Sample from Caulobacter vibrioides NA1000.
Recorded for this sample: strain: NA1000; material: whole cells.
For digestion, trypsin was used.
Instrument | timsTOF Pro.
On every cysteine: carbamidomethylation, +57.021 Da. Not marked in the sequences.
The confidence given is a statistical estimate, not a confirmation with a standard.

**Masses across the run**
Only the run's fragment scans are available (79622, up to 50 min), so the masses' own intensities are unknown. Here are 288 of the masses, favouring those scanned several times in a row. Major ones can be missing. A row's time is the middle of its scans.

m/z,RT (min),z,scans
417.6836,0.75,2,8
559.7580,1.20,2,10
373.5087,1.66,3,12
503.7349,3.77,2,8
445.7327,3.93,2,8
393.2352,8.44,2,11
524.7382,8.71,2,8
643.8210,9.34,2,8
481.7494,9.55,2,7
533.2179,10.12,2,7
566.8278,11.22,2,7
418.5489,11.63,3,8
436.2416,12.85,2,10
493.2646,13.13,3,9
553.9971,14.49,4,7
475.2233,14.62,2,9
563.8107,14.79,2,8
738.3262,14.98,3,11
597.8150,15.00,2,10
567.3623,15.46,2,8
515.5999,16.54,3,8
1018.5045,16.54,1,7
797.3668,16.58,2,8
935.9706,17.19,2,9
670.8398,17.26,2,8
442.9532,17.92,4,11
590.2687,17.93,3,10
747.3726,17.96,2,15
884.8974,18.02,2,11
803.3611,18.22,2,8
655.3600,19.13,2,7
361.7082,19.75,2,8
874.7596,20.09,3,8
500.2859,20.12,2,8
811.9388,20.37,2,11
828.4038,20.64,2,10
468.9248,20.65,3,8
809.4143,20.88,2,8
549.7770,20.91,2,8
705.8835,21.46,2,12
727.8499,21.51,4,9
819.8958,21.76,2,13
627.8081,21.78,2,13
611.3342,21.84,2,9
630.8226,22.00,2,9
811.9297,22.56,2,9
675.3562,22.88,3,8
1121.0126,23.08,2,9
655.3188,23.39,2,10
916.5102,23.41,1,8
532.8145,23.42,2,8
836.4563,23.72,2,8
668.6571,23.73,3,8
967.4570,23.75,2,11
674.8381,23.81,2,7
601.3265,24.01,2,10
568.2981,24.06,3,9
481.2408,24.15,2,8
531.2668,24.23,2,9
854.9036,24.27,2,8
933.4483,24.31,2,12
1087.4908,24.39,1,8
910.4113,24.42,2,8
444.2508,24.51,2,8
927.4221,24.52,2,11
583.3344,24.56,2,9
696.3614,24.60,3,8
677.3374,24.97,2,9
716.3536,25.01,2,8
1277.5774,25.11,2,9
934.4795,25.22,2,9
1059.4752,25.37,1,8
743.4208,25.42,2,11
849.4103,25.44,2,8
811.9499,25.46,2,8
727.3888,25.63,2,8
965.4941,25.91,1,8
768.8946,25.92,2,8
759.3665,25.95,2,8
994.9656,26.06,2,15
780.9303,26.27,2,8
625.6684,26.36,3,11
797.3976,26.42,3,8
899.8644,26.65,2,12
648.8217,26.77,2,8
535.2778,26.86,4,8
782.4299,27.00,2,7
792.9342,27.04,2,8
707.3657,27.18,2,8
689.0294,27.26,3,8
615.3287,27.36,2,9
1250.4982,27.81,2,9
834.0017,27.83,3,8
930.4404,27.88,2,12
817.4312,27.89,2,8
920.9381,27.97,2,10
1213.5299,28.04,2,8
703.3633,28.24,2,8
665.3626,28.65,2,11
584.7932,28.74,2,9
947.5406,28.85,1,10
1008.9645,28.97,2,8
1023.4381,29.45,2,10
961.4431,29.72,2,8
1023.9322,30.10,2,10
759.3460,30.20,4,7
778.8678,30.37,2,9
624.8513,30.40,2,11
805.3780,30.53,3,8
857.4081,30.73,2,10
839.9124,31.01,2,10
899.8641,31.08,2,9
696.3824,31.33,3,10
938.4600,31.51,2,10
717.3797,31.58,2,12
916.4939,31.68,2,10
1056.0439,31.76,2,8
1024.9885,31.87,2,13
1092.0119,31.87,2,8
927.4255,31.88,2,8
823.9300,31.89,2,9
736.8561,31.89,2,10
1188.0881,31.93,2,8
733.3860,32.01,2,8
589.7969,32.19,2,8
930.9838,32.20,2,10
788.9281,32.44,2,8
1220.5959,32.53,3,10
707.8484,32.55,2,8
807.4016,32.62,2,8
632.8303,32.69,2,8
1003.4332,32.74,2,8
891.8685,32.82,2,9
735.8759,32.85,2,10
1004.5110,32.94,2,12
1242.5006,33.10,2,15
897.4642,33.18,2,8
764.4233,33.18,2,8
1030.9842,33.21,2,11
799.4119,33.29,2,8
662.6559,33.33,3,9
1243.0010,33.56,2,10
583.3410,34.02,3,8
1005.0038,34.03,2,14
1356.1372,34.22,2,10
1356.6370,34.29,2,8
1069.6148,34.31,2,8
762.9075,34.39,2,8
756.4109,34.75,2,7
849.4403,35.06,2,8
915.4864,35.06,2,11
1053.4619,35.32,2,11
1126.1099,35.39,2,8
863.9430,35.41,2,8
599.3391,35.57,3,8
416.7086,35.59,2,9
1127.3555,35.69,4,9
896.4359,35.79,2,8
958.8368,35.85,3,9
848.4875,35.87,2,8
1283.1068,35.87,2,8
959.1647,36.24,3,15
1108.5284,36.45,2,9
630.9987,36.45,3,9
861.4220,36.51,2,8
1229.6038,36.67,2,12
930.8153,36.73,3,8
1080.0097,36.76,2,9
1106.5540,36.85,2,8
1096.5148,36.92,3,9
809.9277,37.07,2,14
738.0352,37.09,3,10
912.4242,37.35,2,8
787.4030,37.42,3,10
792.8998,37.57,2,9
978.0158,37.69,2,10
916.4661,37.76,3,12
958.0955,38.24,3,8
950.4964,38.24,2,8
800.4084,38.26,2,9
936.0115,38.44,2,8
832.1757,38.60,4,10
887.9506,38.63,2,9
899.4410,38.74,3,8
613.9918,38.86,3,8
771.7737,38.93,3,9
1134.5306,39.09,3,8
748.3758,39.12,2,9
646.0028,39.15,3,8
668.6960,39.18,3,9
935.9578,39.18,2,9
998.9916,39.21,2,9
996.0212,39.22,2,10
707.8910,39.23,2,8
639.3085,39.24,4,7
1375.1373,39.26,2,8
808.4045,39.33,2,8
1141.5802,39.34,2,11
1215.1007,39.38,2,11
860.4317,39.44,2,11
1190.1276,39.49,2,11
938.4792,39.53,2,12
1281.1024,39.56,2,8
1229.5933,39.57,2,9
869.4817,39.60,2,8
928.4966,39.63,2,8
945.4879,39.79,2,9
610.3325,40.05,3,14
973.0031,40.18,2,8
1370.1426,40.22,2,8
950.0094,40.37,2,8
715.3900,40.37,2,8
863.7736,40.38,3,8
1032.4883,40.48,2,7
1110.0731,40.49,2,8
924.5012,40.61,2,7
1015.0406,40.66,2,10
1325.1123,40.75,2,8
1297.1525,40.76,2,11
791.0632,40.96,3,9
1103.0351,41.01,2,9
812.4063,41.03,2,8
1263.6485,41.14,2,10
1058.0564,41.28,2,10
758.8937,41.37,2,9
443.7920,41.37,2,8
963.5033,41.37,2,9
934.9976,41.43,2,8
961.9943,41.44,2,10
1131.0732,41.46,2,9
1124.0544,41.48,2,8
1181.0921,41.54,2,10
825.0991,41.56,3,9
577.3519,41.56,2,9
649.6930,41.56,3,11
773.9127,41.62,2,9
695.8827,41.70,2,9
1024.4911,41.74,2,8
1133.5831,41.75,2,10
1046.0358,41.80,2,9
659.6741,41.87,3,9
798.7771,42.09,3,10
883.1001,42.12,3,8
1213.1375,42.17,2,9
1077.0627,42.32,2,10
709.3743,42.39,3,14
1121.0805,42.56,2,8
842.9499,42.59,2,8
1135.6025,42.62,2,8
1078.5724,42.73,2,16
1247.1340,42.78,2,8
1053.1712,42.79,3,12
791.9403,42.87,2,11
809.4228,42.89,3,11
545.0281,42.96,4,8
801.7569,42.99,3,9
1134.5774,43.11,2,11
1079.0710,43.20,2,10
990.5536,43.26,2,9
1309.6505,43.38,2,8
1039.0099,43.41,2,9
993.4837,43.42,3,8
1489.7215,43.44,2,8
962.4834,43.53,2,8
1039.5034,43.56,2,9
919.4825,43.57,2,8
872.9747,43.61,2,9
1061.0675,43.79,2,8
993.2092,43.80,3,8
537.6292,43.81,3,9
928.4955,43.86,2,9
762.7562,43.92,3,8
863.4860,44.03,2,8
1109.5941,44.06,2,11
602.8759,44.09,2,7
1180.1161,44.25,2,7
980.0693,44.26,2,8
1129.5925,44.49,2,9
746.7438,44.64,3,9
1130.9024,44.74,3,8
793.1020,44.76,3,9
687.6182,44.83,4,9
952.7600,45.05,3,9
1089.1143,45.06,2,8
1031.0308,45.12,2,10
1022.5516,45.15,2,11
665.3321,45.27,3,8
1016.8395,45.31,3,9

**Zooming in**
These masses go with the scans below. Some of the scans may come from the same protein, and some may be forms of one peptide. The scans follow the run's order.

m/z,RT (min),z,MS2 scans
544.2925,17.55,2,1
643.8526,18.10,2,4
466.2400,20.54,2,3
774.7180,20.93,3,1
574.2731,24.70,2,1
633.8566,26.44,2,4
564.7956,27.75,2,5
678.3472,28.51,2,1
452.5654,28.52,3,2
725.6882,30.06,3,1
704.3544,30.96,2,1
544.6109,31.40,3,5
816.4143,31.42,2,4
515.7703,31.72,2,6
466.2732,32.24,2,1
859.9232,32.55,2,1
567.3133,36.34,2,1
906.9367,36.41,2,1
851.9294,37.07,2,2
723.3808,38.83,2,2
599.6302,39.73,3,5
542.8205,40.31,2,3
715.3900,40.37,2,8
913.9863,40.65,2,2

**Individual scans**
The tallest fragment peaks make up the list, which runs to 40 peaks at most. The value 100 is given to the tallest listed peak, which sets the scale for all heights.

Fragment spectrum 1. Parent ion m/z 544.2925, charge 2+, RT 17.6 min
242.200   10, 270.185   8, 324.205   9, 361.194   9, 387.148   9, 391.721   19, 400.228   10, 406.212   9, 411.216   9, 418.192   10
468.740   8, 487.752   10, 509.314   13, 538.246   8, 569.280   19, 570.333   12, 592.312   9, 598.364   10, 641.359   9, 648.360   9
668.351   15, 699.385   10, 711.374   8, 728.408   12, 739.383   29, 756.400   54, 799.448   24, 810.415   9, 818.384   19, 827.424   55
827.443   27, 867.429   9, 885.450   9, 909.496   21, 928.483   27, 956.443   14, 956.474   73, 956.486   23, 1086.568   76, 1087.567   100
Assignments:
m/z 1087.57: parent
m/z 956.47: b9
m/z 756.40: b7
m/z 827.44: b8
m/z 928.48: a9
m/z 818.38: y8
m/z 570.33: b5
m/z 242.20: a2
m/z 387.15: internal-GEAE
m/z 810.42: b8-17
Proposed peptide: RIKGDGEAEL - 0.99

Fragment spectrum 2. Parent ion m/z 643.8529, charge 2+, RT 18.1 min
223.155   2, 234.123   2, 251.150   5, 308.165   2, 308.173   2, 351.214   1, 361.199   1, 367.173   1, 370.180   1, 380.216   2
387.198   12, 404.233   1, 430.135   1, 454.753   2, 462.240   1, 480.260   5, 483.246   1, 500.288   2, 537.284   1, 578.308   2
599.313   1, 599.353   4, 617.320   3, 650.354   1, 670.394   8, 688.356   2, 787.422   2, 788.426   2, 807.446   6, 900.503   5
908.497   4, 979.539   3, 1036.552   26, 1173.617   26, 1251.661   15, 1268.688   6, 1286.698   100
Assignments:
m/z 1286.70: parent
m/z 1173.62: y11
m/z 1036.55: y10
m/z 387.20: y3
m/z 670.39: y6
m/z 807.45: y7
m/z 900.50: b9
m/z 251.15: b2
m/z 480.26: b5
m/z 599.35: y5
m/z 908.50: y8
m/z 979.54: y9
m/z 617.32: b6
m/z 308.17: b3
m/z 688.36: b7
m/z 500.29: y4
m/z 223.16: a2
m/z 454.75: y8^2+
m/z 578.31: y11-18^2+
m/z 787.42: b8
m/z 462.24: b5-18
m/z 404.23: y7^2+
m/z 599.31: b6-18
m/z 361.20: b4-18
m/z 367.17: internal-HGAT
Proposed peptide: LHGATHAVIPDR - 0.99

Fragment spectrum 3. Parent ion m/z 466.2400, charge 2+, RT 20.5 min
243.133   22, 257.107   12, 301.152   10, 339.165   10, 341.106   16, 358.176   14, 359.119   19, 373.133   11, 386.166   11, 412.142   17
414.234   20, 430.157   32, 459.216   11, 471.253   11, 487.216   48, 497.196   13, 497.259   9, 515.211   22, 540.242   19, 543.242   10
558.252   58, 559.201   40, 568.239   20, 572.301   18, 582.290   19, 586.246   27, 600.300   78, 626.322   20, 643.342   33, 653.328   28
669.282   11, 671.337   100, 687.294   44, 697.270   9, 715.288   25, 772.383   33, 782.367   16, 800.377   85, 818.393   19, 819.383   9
Against scan 1, this peptide measures about 156.11 Da lighter. Shared peaks include that scan's y8. Moved by the same mass: that scan's b5 to 414.23 (b4 here), b7 to 600.30 (b6 here), b8 to 671.34 (b7 here), b9 to 800.38 (b8 here).
Assignments:
m/z 671.34: b7
m/z 800.38: b8
m/z 600.30: b6
m/z 643.34: a7
m/z 772.38: a8
m/z 653.33: b7-18
m/z 243.13: y2-18
m/z 414.23: b4
m/z 582.29: b6-18
m/z 818.39: y8
m/z 359.12: internal-GDGE
m/z 572.30: a6
m/z 782.37: b8-18
m/z 373.13: internal-DGEA
m/z 471.25: b5
m/z 301.15: internal-KGD
Proposed peptide: IKGDGEAEL - 0.99

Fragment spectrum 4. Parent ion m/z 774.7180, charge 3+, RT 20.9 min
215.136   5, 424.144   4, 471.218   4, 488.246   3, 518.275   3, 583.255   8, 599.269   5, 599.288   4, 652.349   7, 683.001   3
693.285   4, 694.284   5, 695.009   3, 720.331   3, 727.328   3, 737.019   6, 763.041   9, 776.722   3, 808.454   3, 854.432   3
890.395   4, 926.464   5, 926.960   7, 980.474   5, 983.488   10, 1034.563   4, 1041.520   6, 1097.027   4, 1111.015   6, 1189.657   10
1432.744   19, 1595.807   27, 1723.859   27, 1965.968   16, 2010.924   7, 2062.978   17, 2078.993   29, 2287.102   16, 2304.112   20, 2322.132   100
Assignments:
m/z 2322.13: parent
m/z 1723.86: y15
m/z 1595.81: y14
m/z 1432.74: y13
m/z 2062.98: y18-17
m/z 1965.97: y17
m/z 1189.66: y11
m/z 983.49: y17^2+
m/z 926.96: y16^2+ 13C
m/z 652.35: y12^2+
m/z 737.02: y19^3+
m/z 926.46: y16^2+
m/z 215.14: a2
m/z 471.22: b4
m/z 599.29: b5
m/z 890.40: b7
m/z 808.45: y8
m/z 727.33: b6
Proposed peptide: LENNQQYENRPQSTSALTTK - 0.90

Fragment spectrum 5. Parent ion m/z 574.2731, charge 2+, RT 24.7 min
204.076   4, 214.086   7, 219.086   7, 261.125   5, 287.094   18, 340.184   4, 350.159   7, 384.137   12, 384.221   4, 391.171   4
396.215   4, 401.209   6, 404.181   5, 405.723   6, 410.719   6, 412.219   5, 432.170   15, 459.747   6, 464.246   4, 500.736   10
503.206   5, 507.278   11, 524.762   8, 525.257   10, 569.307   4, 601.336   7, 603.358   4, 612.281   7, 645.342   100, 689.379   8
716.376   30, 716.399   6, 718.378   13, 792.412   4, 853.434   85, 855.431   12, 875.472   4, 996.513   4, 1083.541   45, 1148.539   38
Assignments:
m/z 645.34: y5
m/z 853.43: y7
m/z 716.38: y6
m/z 432.17: b3
m/z 500.74: y8^2+
m/z 503.21: b4
m/z 340.18: internal-PEL
Proposed peptide: FM[+15.9949]HAPELMR - 0.99

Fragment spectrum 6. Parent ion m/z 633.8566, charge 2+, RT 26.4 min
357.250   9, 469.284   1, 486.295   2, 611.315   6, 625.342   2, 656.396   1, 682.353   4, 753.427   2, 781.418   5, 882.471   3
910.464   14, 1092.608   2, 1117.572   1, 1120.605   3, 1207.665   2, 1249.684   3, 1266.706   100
Assignments:
m/z 1266.71: parent
m/z 910.46: b8
m/z 357.25: y3
m/z 611.32: b5
m/z 781.42: b7
m/z 682.35: b6
m/z 882.47: y8-18
m/z 1120.61: b10
m/z 753.43: a7
m/z 625.34: parent-17^2+
m/z 486.30: y4
m/z 1092.61: y10-18
m/z 656.40: y6
Proposed peptide: RPIEDAVEPLK - 0.99

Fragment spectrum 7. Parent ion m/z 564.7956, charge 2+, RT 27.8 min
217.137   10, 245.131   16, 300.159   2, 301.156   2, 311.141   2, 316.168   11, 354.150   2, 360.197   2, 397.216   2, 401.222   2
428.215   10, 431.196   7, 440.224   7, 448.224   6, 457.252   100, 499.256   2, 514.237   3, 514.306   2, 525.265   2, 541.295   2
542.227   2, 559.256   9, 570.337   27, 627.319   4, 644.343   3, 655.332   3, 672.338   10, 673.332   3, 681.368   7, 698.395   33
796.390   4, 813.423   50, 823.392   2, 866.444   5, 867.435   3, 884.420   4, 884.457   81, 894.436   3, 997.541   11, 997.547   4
Assignments:
m/z 457.25: y4
m/z 884.46: y8
m/z 813.42: y7
m/z 698.40: y6
m/z 570.34: y5
m/z 245.13: b2
m/z 316.17: b3
m/z 997.54: y9
m/z 217.14: a2
m/z 428.22: internal-LADQ
m/z 672.34: b6
m/z 559.26: b5
m/z 440.22: y4-17
m/z 431.20: b4
m/z 681.37: y6-17
m/z 866.44: y8-18
m/z 796.39: y7-17
m/z 644.34: a6
m/z 867.44: y8-17
m/z 360.20: y3
m/z 542.23: b5-17
Proposed peptide: MLADQIPNAR - 0.99

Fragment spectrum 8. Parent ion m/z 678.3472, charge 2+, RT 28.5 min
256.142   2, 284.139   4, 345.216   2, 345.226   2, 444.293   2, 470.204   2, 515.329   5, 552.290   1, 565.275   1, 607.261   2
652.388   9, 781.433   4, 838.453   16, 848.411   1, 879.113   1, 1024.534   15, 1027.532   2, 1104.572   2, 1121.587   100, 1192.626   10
Assignments:
m/z 1121.59: y10
m/z 838.45: y8
m/z 1024.53: y9
m/z 1192.63: y11
m/z 652.39: y6
m/z 515.33: y5
m/z 284.14: internal-PW
m/z 781.43: y7
m/z 607.26: internal-PWGEH
m/z 470.20: internal-PWGE
m/z 256.14: internal-PW-28
m/z 345.23: y3
m/z 1104.57: y10-17
m/z 444.29: y4
m/z 552.29: y10-18^2+
Proposed peptide: YAPWGEHAVAVR - 0.99

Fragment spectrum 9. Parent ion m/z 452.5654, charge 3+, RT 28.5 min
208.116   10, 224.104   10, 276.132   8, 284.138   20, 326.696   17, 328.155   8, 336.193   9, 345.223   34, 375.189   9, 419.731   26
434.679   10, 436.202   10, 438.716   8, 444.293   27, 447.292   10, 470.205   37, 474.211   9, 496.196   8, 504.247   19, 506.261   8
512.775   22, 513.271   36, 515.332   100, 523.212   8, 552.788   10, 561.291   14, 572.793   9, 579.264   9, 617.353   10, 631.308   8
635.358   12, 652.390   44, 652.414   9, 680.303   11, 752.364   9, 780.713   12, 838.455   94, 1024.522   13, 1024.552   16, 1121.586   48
Same neutral mass as scan 8, in a different charge state and at about the same time. Shared peaks include scan 8's y3, y4, y5, y6, y8, y9 and y10.
Assignments:
m/z 515.33: y5
m/z 838.46: y8
m/z 1121.59: y10
m/z 652.39: y6
m/z 470.21: internal-PWGE
m/z 345.22: y3
m/z 444.29: y4
m/z 419.73: y8^2+
m/z 512.78: y9^2+
m/z 284.14: internal-PW
m/z 326.70: y6^2+
m/z 561.29: y10^2+
m/z 1024.52: y9
m/z 635.36: y6-17
m/z 552.79: y10-17^2+
Proposed peptide: YAPWGEHAVAVR - 0.99

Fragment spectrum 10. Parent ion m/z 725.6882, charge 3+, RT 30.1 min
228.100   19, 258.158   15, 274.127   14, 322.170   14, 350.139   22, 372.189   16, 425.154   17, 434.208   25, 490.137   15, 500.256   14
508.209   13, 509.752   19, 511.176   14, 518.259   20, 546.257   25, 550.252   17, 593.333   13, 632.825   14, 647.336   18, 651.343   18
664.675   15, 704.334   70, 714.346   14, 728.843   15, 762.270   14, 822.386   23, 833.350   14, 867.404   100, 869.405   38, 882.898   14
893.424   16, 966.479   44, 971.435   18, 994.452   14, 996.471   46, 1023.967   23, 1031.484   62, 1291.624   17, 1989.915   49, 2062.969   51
Assignments:
m/z 867.40: y6
m/z 704.33: y5
m/z 1031.48: y18^2+
m/z 966.48: y7
m/z 434.21: y6^2+
m/z 546.26: b11-17^2+
m/z 518.26: y4
m/z 1291.62: b13-17
m/z 372.19: y3-17
m/z 500.26: y4-18
Proposed peptide: LANLSEHTANGTVYWENQK - 0.90

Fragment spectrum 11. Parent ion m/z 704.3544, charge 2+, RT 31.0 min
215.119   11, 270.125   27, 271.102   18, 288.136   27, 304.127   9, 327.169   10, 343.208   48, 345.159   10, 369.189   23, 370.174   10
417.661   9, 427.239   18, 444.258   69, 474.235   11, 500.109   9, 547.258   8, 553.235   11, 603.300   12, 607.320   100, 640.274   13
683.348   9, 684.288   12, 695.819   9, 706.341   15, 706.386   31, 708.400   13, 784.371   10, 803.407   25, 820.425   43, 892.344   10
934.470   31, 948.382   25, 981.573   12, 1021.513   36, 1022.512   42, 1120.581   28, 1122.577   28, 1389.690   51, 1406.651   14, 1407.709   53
Assignments:
m/z 607.32: y5
m/z 444.26: y4
m/z 1407.71: parent
m/z 343.21: y3
m/z 820.43: y7
m/z 1022.51: y9 13C
m/z 1021.51: y9
m/z 934.47: y8
m/z 706.39: y6
m/z 1120.58: y10
m/z 288.14: b2
m/z 270.13: b2-18
m/z 803.41: y7-17
m/z 369.19: b3-18
m/z 474.24: b4
m/z 784.37: b7-17
Proposed peptide: WTVSNNVYTPAR - 0.99

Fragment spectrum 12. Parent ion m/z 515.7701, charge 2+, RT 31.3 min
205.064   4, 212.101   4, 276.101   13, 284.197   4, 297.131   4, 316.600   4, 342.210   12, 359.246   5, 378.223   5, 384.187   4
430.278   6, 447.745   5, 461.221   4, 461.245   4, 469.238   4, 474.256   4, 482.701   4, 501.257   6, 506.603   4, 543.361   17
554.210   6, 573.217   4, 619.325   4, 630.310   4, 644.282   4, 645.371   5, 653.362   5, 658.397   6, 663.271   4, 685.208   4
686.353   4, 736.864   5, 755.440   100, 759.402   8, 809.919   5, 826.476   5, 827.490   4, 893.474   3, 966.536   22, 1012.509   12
Assignments:
m/z 755.44: y7
m/z 543.36: y5
m/z 276.10: b3
m/z 342.21: y3-17
m/z 430.28: y4
m/z 826.48: y8
m/z 378.22: y7^2+
m/z 205.06: b2
m/z 212.10: b3-64
Proposed peptide: M[+15.9949]GAPDLAALR - 0.99

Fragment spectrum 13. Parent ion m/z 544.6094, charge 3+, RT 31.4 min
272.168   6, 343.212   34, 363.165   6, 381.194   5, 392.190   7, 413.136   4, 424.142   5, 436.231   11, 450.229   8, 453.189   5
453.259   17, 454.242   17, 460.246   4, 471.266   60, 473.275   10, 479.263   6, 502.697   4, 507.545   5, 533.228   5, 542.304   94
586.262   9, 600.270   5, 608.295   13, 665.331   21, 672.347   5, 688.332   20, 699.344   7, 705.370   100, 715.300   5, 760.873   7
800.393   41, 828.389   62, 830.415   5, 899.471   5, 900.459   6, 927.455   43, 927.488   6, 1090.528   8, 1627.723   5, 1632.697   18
Assignments:
m/z 705.37: y6
m/z 542.30: y5
m/z 828.39: b7
m/z 471.27: y4
m/z 927.46: b8
m/z 800.39: a7
m/z 343.21: y3
m/z 665.33: b6
m/z 688.33: y6-17
m/z 454.24: y4-17
m/z 453.26: y4-18
m/z 608.30: b5
m/z 1090.53: b9
m/z 363.17: internal-YAQ
m/z 479.26: b4
m/z 272.17: y2
Proposed peptide: IDLHEGYVYAQAPR - 0.99

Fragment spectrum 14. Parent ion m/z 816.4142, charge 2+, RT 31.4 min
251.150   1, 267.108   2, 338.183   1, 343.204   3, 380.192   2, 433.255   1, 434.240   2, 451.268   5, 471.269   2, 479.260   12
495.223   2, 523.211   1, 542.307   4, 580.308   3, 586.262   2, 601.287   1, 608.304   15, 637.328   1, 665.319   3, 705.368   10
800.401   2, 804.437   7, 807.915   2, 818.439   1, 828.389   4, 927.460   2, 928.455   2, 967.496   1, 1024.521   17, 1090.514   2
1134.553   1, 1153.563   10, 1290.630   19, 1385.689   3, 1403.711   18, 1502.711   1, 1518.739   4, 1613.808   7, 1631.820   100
Same neutral mass as scan 13, in a different charge state and at about the same time. The peaks in common include that scan's b6, b7, b8, b9, y3, y4, y5 and y6.
Assignments:
m/z 1631.82: parent
m/z 1290.63: y11
m/z 1403.71: y12
m/z 1024.52: y9
m/z 608.30: b5
m/z 479.26: b4
m/z 705.37: y6
m/z 1153.56: y10
m/z 804.44: y7
m/z 451.27: a4
m/z 542.31: y5
m/z 1518.74: y13
m/z 828.39: b7
m/z 343.20: y3
m/z 1385.69: y12-18
m/z 665.32: b6
m/z 580.31: a5
m/z 495.22: internal-DLHE
m/z 380.19: internal-LHE
m/z 1090.51: b9
m/z 471.27: y4
m/z 267.11: internal-HE
m/z 927.46: b8
m/z 967.50: y8
m/z 251.15: internal-LH
m/z 637.33: a6
Proposed peptide: IDLHEGYVYAQAPR - 0.99

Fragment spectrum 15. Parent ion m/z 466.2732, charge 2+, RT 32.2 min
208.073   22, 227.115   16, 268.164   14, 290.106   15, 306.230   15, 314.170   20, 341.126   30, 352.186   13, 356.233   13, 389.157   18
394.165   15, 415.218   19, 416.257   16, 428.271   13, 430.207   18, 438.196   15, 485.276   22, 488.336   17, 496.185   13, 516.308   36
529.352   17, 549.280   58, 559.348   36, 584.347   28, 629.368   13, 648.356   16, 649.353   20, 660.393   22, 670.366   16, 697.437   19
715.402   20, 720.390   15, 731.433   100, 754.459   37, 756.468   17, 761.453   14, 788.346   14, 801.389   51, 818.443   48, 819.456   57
Assignments:
m/z 731.43: y7
m/z 559.35: y5
m/z 660.39: y6
Proposed peptide: SLATALEVK - 0.55; IGLVLNM[+15.9949]R - 0.15; anything else - 0.30

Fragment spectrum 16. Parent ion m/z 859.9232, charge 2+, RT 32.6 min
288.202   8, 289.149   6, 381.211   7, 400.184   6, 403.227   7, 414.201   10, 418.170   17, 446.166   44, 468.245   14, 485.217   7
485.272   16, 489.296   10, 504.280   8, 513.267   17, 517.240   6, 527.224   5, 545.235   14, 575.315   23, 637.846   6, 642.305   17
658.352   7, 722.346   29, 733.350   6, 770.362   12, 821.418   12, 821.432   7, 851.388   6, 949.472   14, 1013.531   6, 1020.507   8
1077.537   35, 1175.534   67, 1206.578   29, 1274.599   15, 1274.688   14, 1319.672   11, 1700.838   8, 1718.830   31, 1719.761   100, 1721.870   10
Assignments:
m/z 1077.54: y10
m/z 1718.83: parent
m/z 1206.58: y11
m/z 722.35: y6
m/z 575.32: y5
m/z 642.31: b6
m/z 513.27: b5
m/z 485.27: a5
m/z 949.47: y8
m/z 821.42: y7
m/z 770.36: b8
m/z 1319.67: y12
m/z 288.20: y2
m/z 504.28: y4
m/z 1020.51: y9
m/z 403.23: y3
m/z 658.35: y6-64
m/z 1013.53: y10-64
m/z 400.18: b4
Proposed peptide: GVDQLEGAQVM[+15.9949]ATDLR - 0.99
Apparently also in the isolation window: DSGWVPETDEDKWR (2+), giving b4 446.17, y3 489.30, b5 545.24, y9 1175.53, y10 1274.60

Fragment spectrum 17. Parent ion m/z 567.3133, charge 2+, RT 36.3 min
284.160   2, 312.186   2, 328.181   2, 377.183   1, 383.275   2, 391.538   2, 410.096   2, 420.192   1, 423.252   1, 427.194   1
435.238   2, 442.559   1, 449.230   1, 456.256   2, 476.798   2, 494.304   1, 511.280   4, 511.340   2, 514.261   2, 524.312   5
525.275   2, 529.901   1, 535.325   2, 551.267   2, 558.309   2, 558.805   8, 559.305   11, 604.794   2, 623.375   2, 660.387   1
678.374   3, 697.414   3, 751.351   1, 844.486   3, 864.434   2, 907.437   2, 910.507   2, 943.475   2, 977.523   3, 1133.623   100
Assignments:
m/z 1133.62: parent
m/z 559.31: parent-17^2+ 13C
m/z 558.81: parent-17^2+
m/z 697.41: b5
m/z 844.49: b6
m/z 977.52: y7
m/z 383.28: b3
m/z 864.43: y6
m/z 511.34: b4
m/z 558.31: parent-18^2+
m/z 494.30: b4-17
m/z 751.35: y5
m/z 420.19: y3-17
Proposed peptide: RLLQWFDR - 0.99

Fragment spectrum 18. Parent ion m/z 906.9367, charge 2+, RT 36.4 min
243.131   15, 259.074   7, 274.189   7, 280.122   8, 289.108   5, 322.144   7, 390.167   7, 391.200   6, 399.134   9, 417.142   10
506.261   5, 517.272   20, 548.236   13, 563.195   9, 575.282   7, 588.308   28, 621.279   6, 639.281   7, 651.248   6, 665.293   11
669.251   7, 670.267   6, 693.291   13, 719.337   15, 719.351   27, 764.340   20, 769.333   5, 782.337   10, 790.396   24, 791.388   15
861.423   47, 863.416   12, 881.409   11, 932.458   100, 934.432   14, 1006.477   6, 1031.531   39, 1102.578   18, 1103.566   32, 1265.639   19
Assignments:
m/z 932.46: y10
m/z 861.42: y9
m/z 1031.53: y11
m/z 588.31: y6
m/z 719.35: y7
m/z 790.40: y8
m/z 517.27: y5
m/z 764.34: b7-18
m/z 1265.64: y13
m/z 1102.58: y12
m/z 243.13: b2
m/z 934.43: b9-18
m/z 548.24: b5
m/z 693.29: b6-18
m/z 881.41: b8
m/z 782.34: b7
m/z 390.17: b3
m/z 274.19: y2
Proposed peptide: IEM[+15.9949]GTYAVAAAMAGGEVR - 0.99

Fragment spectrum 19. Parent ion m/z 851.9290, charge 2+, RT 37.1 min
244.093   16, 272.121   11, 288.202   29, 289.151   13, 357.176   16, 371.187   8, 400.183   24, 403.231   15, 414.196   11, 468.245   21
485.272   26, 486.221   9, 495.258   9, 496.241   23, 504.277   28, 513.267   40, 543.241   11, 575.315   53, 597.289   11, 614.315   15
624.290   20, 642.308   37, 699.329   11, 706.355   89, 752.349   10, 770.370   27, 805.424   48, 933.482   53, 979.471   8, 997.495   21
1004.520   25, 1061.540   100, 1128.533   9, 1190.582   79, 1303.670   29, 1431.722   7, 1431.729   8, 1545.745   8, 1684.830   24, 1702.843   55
Compared with scan 16, this peptide measures about 15.99 Da lighter. Recurring here: scan 16's b4, b5, b6, b8, y2, y3, y4 and y5. Moved by the same mass: that scan's y6 to 706.36, y7 to 805.42, y8 to 933.48, y9 to 1004.52, y10 to 1061.54.
Assignments:
m/z 1061.54: y10
m/z 706.36: y6
m/z 1190.58: y11
m/z 1702.84: parent
m/z 575.32: y5
m/z 933.48: y8
m/z 805.42: y7
m/z 513.27: b5
m/z 642.31: b6
m/z 288.20: y2
m/z 1303.67: y12
m/z 504.28: y4
m/z 770.37: b8
m/z 485.27: a5
m/z 1004.52: y9
m/z 400.18: b4
m/z 496.24: b5-17
m/z 997.50: b10
m/z 244.09: internal-DQ
m/z 357.18: internal-DQL
m/z 403.23: y3
m/z 614.32: a6
m/z 272.12: b3
m/z 699.33: b7
m/z 1128.53: b11
m/z 486.22: internal-DQLE
m/z 495.26: b5-18
m/z 1431.73: y13
Proposed peptide: GVDQLEGAQVMATDLR - 0.99

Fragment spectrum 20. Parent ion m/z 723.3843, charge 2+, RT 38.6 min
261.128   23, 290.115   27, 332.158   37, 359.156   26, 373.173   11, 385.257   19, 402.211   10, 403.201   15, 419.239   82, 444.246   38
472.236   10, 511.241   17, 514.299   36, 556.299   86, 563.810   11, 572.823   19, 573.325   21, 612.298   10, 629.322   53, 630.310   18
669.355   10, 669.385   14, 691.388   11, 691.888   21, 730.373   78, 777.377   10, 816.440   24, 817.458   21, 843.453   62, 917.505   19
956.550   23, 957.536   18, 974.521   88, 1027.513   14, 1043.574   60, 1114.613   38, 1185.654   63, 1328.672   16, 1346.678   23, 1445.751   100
Assignments:
m/z 730.37: y6
m/z 1185.65: y11
m/z 843.45: y7
m/z 1043.57: y9
m/z 629.32: y5
m/z 1114.61: y10
m/z 332.16: b3
m/z 514.30: y4
m/z 290.12: internal-M[+15.9949]AA
m/z 261.13: b2
m/z 956.55: y8
m/z 817.46: b8
m/z 385.26: y3
m/z 403.20: b4
m/z 691.39: parent-64^2+
m/z 612.30: y5-17
Proposed peptide: LM[+15.9949]AASLLTDEPLR - 0.99

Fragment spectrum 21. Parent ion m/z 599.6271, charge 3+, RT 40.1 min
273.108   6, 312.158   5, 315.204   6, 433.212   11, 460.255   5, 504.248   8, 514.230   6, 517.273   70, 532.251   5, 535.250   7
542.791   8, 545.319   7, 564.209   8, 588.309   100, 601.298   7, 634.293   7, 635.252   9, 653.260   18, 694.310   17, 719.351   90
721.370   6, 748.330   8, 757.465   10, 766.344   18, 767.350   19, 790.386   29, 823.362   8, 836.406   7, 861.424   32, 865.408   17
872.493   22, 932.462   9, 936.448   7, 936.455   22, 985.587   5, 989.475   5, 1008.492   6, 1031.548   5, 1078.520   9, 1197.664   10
Compared with scan 18, the neutral mass is about 16.00 Da lighter. Recurring here: that scan's y5, y6, y7, y8, y9 and y10. Moved by the same mass: that scan's b7 to 766.34, b8 to 865.41.
Assignments:
m/z 588.31: y6
m/z 719.35: y7
m/z 517.27: y5
m/z 861.42: y9
m/z 790.39: y8
m/z 766.34: b7
m/z 865.41: b8
m/z 932.46: y10
m/z 1078.52: b11
m/z 748.33: b7-18
m/z 936.45: b9
m/z 514.23: b5-18
m/z 989.48: b10-18
m/z 460.26: y4
Proposed peptide: IEMGTYAVAAAMAGGEVR - 0.99

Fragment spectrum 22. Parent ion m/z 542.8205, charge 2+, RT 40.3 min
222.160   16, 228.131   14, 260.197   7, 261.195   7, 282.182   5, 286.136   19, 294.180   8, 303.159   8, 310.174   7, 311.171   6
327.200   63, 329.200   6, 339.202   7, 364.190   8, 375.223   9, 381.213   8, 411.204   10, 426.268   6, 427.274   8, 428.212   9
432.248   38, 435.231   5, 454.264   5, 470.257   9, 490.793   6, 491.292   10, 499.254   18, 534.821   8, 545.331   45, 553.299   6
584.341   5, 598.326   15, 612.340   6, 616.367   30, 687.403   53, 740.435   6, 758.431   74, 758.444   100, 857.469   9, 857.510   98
Assignments:
m/z 758.44: y8
m/z 857.51: y9
m/z 327.20: b3
m/z 687.40: y7
m/z 545.33: y5
m/z 432.25: y4
m/z 616.37: y6
m/z 228.13: b2
m/z 375.22: y3
m/z 381.21: b4-17
m/z 260.20: y2
m/z 310.17: b3-17
m/z 740.44: y8-18
Proposed peptide: NLVAAALGDLK - 0.99

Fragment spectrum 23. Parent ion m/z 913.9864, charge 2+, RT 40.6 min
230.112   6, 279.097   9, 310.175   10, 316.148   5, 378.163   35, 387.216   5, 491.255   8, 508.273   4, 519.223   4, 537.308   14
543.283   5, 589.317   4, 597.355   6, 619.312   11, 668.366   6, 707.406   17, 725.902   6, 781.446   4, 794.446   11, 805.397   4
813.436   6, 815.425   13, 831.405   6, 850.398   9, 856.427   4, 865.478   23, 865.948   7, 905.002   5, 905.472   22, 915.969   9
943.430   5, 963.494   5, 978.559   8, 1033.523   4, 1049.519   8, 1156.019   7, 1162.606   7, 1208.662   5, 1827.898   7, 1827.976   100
Assignments:
m/z 378.16: b3
m/z 865.48: y8
m/z 905.47: parent-17^2+
m/z 707.41: y6
m/z 537.31: y4
m/z 794.45: y7
m/z 619.31: b5
m/z 310.18: y2
m/z 279.10: b2
m/z 978.56: y9
m/z 491.26: b4
m/z 230.11: internal-QT
m/z 1208.66: y11
m/z 1033.52: b9
Proposed peptide: YDVIQTELASGIQVYK - 0.99

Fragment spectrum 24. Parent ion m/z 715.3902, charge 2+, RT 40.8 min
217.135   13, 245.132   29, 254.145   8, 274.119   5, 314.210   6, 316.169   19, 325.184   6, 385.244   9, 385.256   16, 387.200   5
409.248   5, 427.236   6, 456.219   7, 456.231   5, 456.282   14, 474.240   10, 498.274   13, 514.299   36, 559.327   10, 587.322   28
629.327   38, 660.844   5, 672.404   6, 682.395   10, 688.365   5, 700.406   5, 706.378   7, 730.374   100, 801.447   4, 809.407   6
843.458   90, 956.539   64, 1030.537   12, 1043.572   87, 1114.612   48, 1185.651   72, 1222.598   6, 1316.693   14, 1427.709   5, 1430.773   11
Relative to scan 20, this peptide measures about 15.99 Da lighter. Recurring here: that scan's y4, y5, y6, y7, y8, y9, y10 and y11. Moved by the same mass: scan 20's b3 to 316.17.
Assignments:
m/z 730.37: y6
m/z 843.46: y7
m/z 1043.57: y9
m/z 1185.65: y11
m/z 956.54: y8
m/z 1114.61: y10
m/z 629.33: y5
m/z 514.30: y4
m/z 245.13: b2
m/z 587.32: b6
m/z 316.17: b3
m/z 385.26: y3
m/z 1316.69: y12
m/z 217.14: a2
m/z 559.33: a6
m/z 474.24: b5
m/z 682.40: b7-18
m/z 385.24: internal-ASLL
m/z 706.38: parent-18^2+
m/z 314.21: internal-SLL
m/z 456.23: b5-18
m/z 700.41: b7
m/z 801.45: b8
Proposed peptide: LMAASLLTDEPLR - 0.99

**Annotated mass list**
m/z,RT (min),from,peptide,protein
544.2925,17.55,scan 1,RIKGDGEAEL,murA
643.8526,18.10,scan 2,LHGATHAVIPDR,murA
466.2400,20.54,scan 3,IKGDGEAEL,murA
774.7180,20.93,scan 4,LENNQQYENRPQSTSALTTK,TonB-dependent receptor (A0A0H3C423)
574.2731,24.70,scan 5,FM[+15.9949]HAPELMR,murA
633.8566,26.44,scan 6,RPIEDAVEPLK,ADP-heptose--LPS heptosyltransferase (A0A0H3C4G4)
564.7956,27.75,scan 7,MLADQIPNAR,ADP-heptose--LPS heptosyltransferase (A0A0H3C4G4)
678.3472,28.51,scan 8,YAPWGEHAVAVR,ADP-heptose--LPS heptosyltransferase (A0A0H3C4G4)
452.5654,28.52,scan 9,YAPWGEHAVAVR,ADP-heptose--LPS heptosyltransferase (A0A0H3C4G4)
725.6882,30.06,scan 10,LANLSEHTANGTVYWENQK,TonB-dependent receptor (A0A0H3C423)
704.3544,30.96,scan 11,WTVSNNVYTPAR,TonB-dependent receptor (A0A0H3C423)
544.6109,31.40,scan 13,IDLHEGYVYAQAPR,murA
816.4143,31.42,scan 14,IDLHEGYVYAQAPR,murA
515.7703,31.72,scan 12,M[+15.9949]GAPDLAALR,fzlA
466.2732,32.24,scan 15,SLATALEVK (uncertain),"TonB-dependent receptor (A0A0H3C423), if the peptide is right"
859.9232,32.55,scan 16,GVDQLEGAQVM[+15.9949]ATDLR,murA
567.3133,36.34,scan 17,RLLQWFDR,fzlA
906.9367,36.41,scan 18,IEM[+15.9949]GTYAVAAAMAGGEVR,murA
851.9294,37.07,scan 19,GVDQLEGAQVMATDLR,murA
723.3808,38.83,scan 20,LM[+15.9949]AASLLTDEPLR,murA
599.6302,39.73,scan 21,IEMGTYAVAAAMAGGEVR,murA
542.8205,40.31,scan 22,NLVAAALGDLK,Thiol-disulfide isomerase and thioredoxin (A0A0H3C425)
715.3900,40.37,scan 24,LMAASLLTDEPLR,murA
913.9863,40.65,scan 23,YDVIQTELASGIQVYK,TonB-dependent receptor (A0A0H3C423)

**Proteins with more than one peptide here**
- Scans 1, 2, 3, 5, 13, 14, 16, 18, 19, 20, 21 and 24: 8 peptides of UDP-N-acetylglucosamine 1-carboxyvinyltransferase (murA, B8GZB1). These scans cover residues 28-40, 141-154, 226-255, 337-345, 361-376 and 420-429 of its 429 residues.
- Scans 4, 10, 11 and 23: 4 peptides of TonB-dependent receptor (CCNA_00573, A0A0H3C423). These scans cover residues 171-186, 272-283, 362-381 and 815-833 of its 923 residues. Scan 15 may belong here too.
- Scans 6, 7, 8 and 9: 3 peptides of ADP-heptose--LPS heptosyltransferase (CCNA_00390, A0A0H3C4G4). These scans cover residues 28-37, 274-285 and 382-392 of its 404 residues.
- Scans 12 and 17: 2 peptides of FtsZ-localized protein A (fzlA, A0A0H3CDY2). These scans cover residues 99-106 and 128-137 of its 228 residues.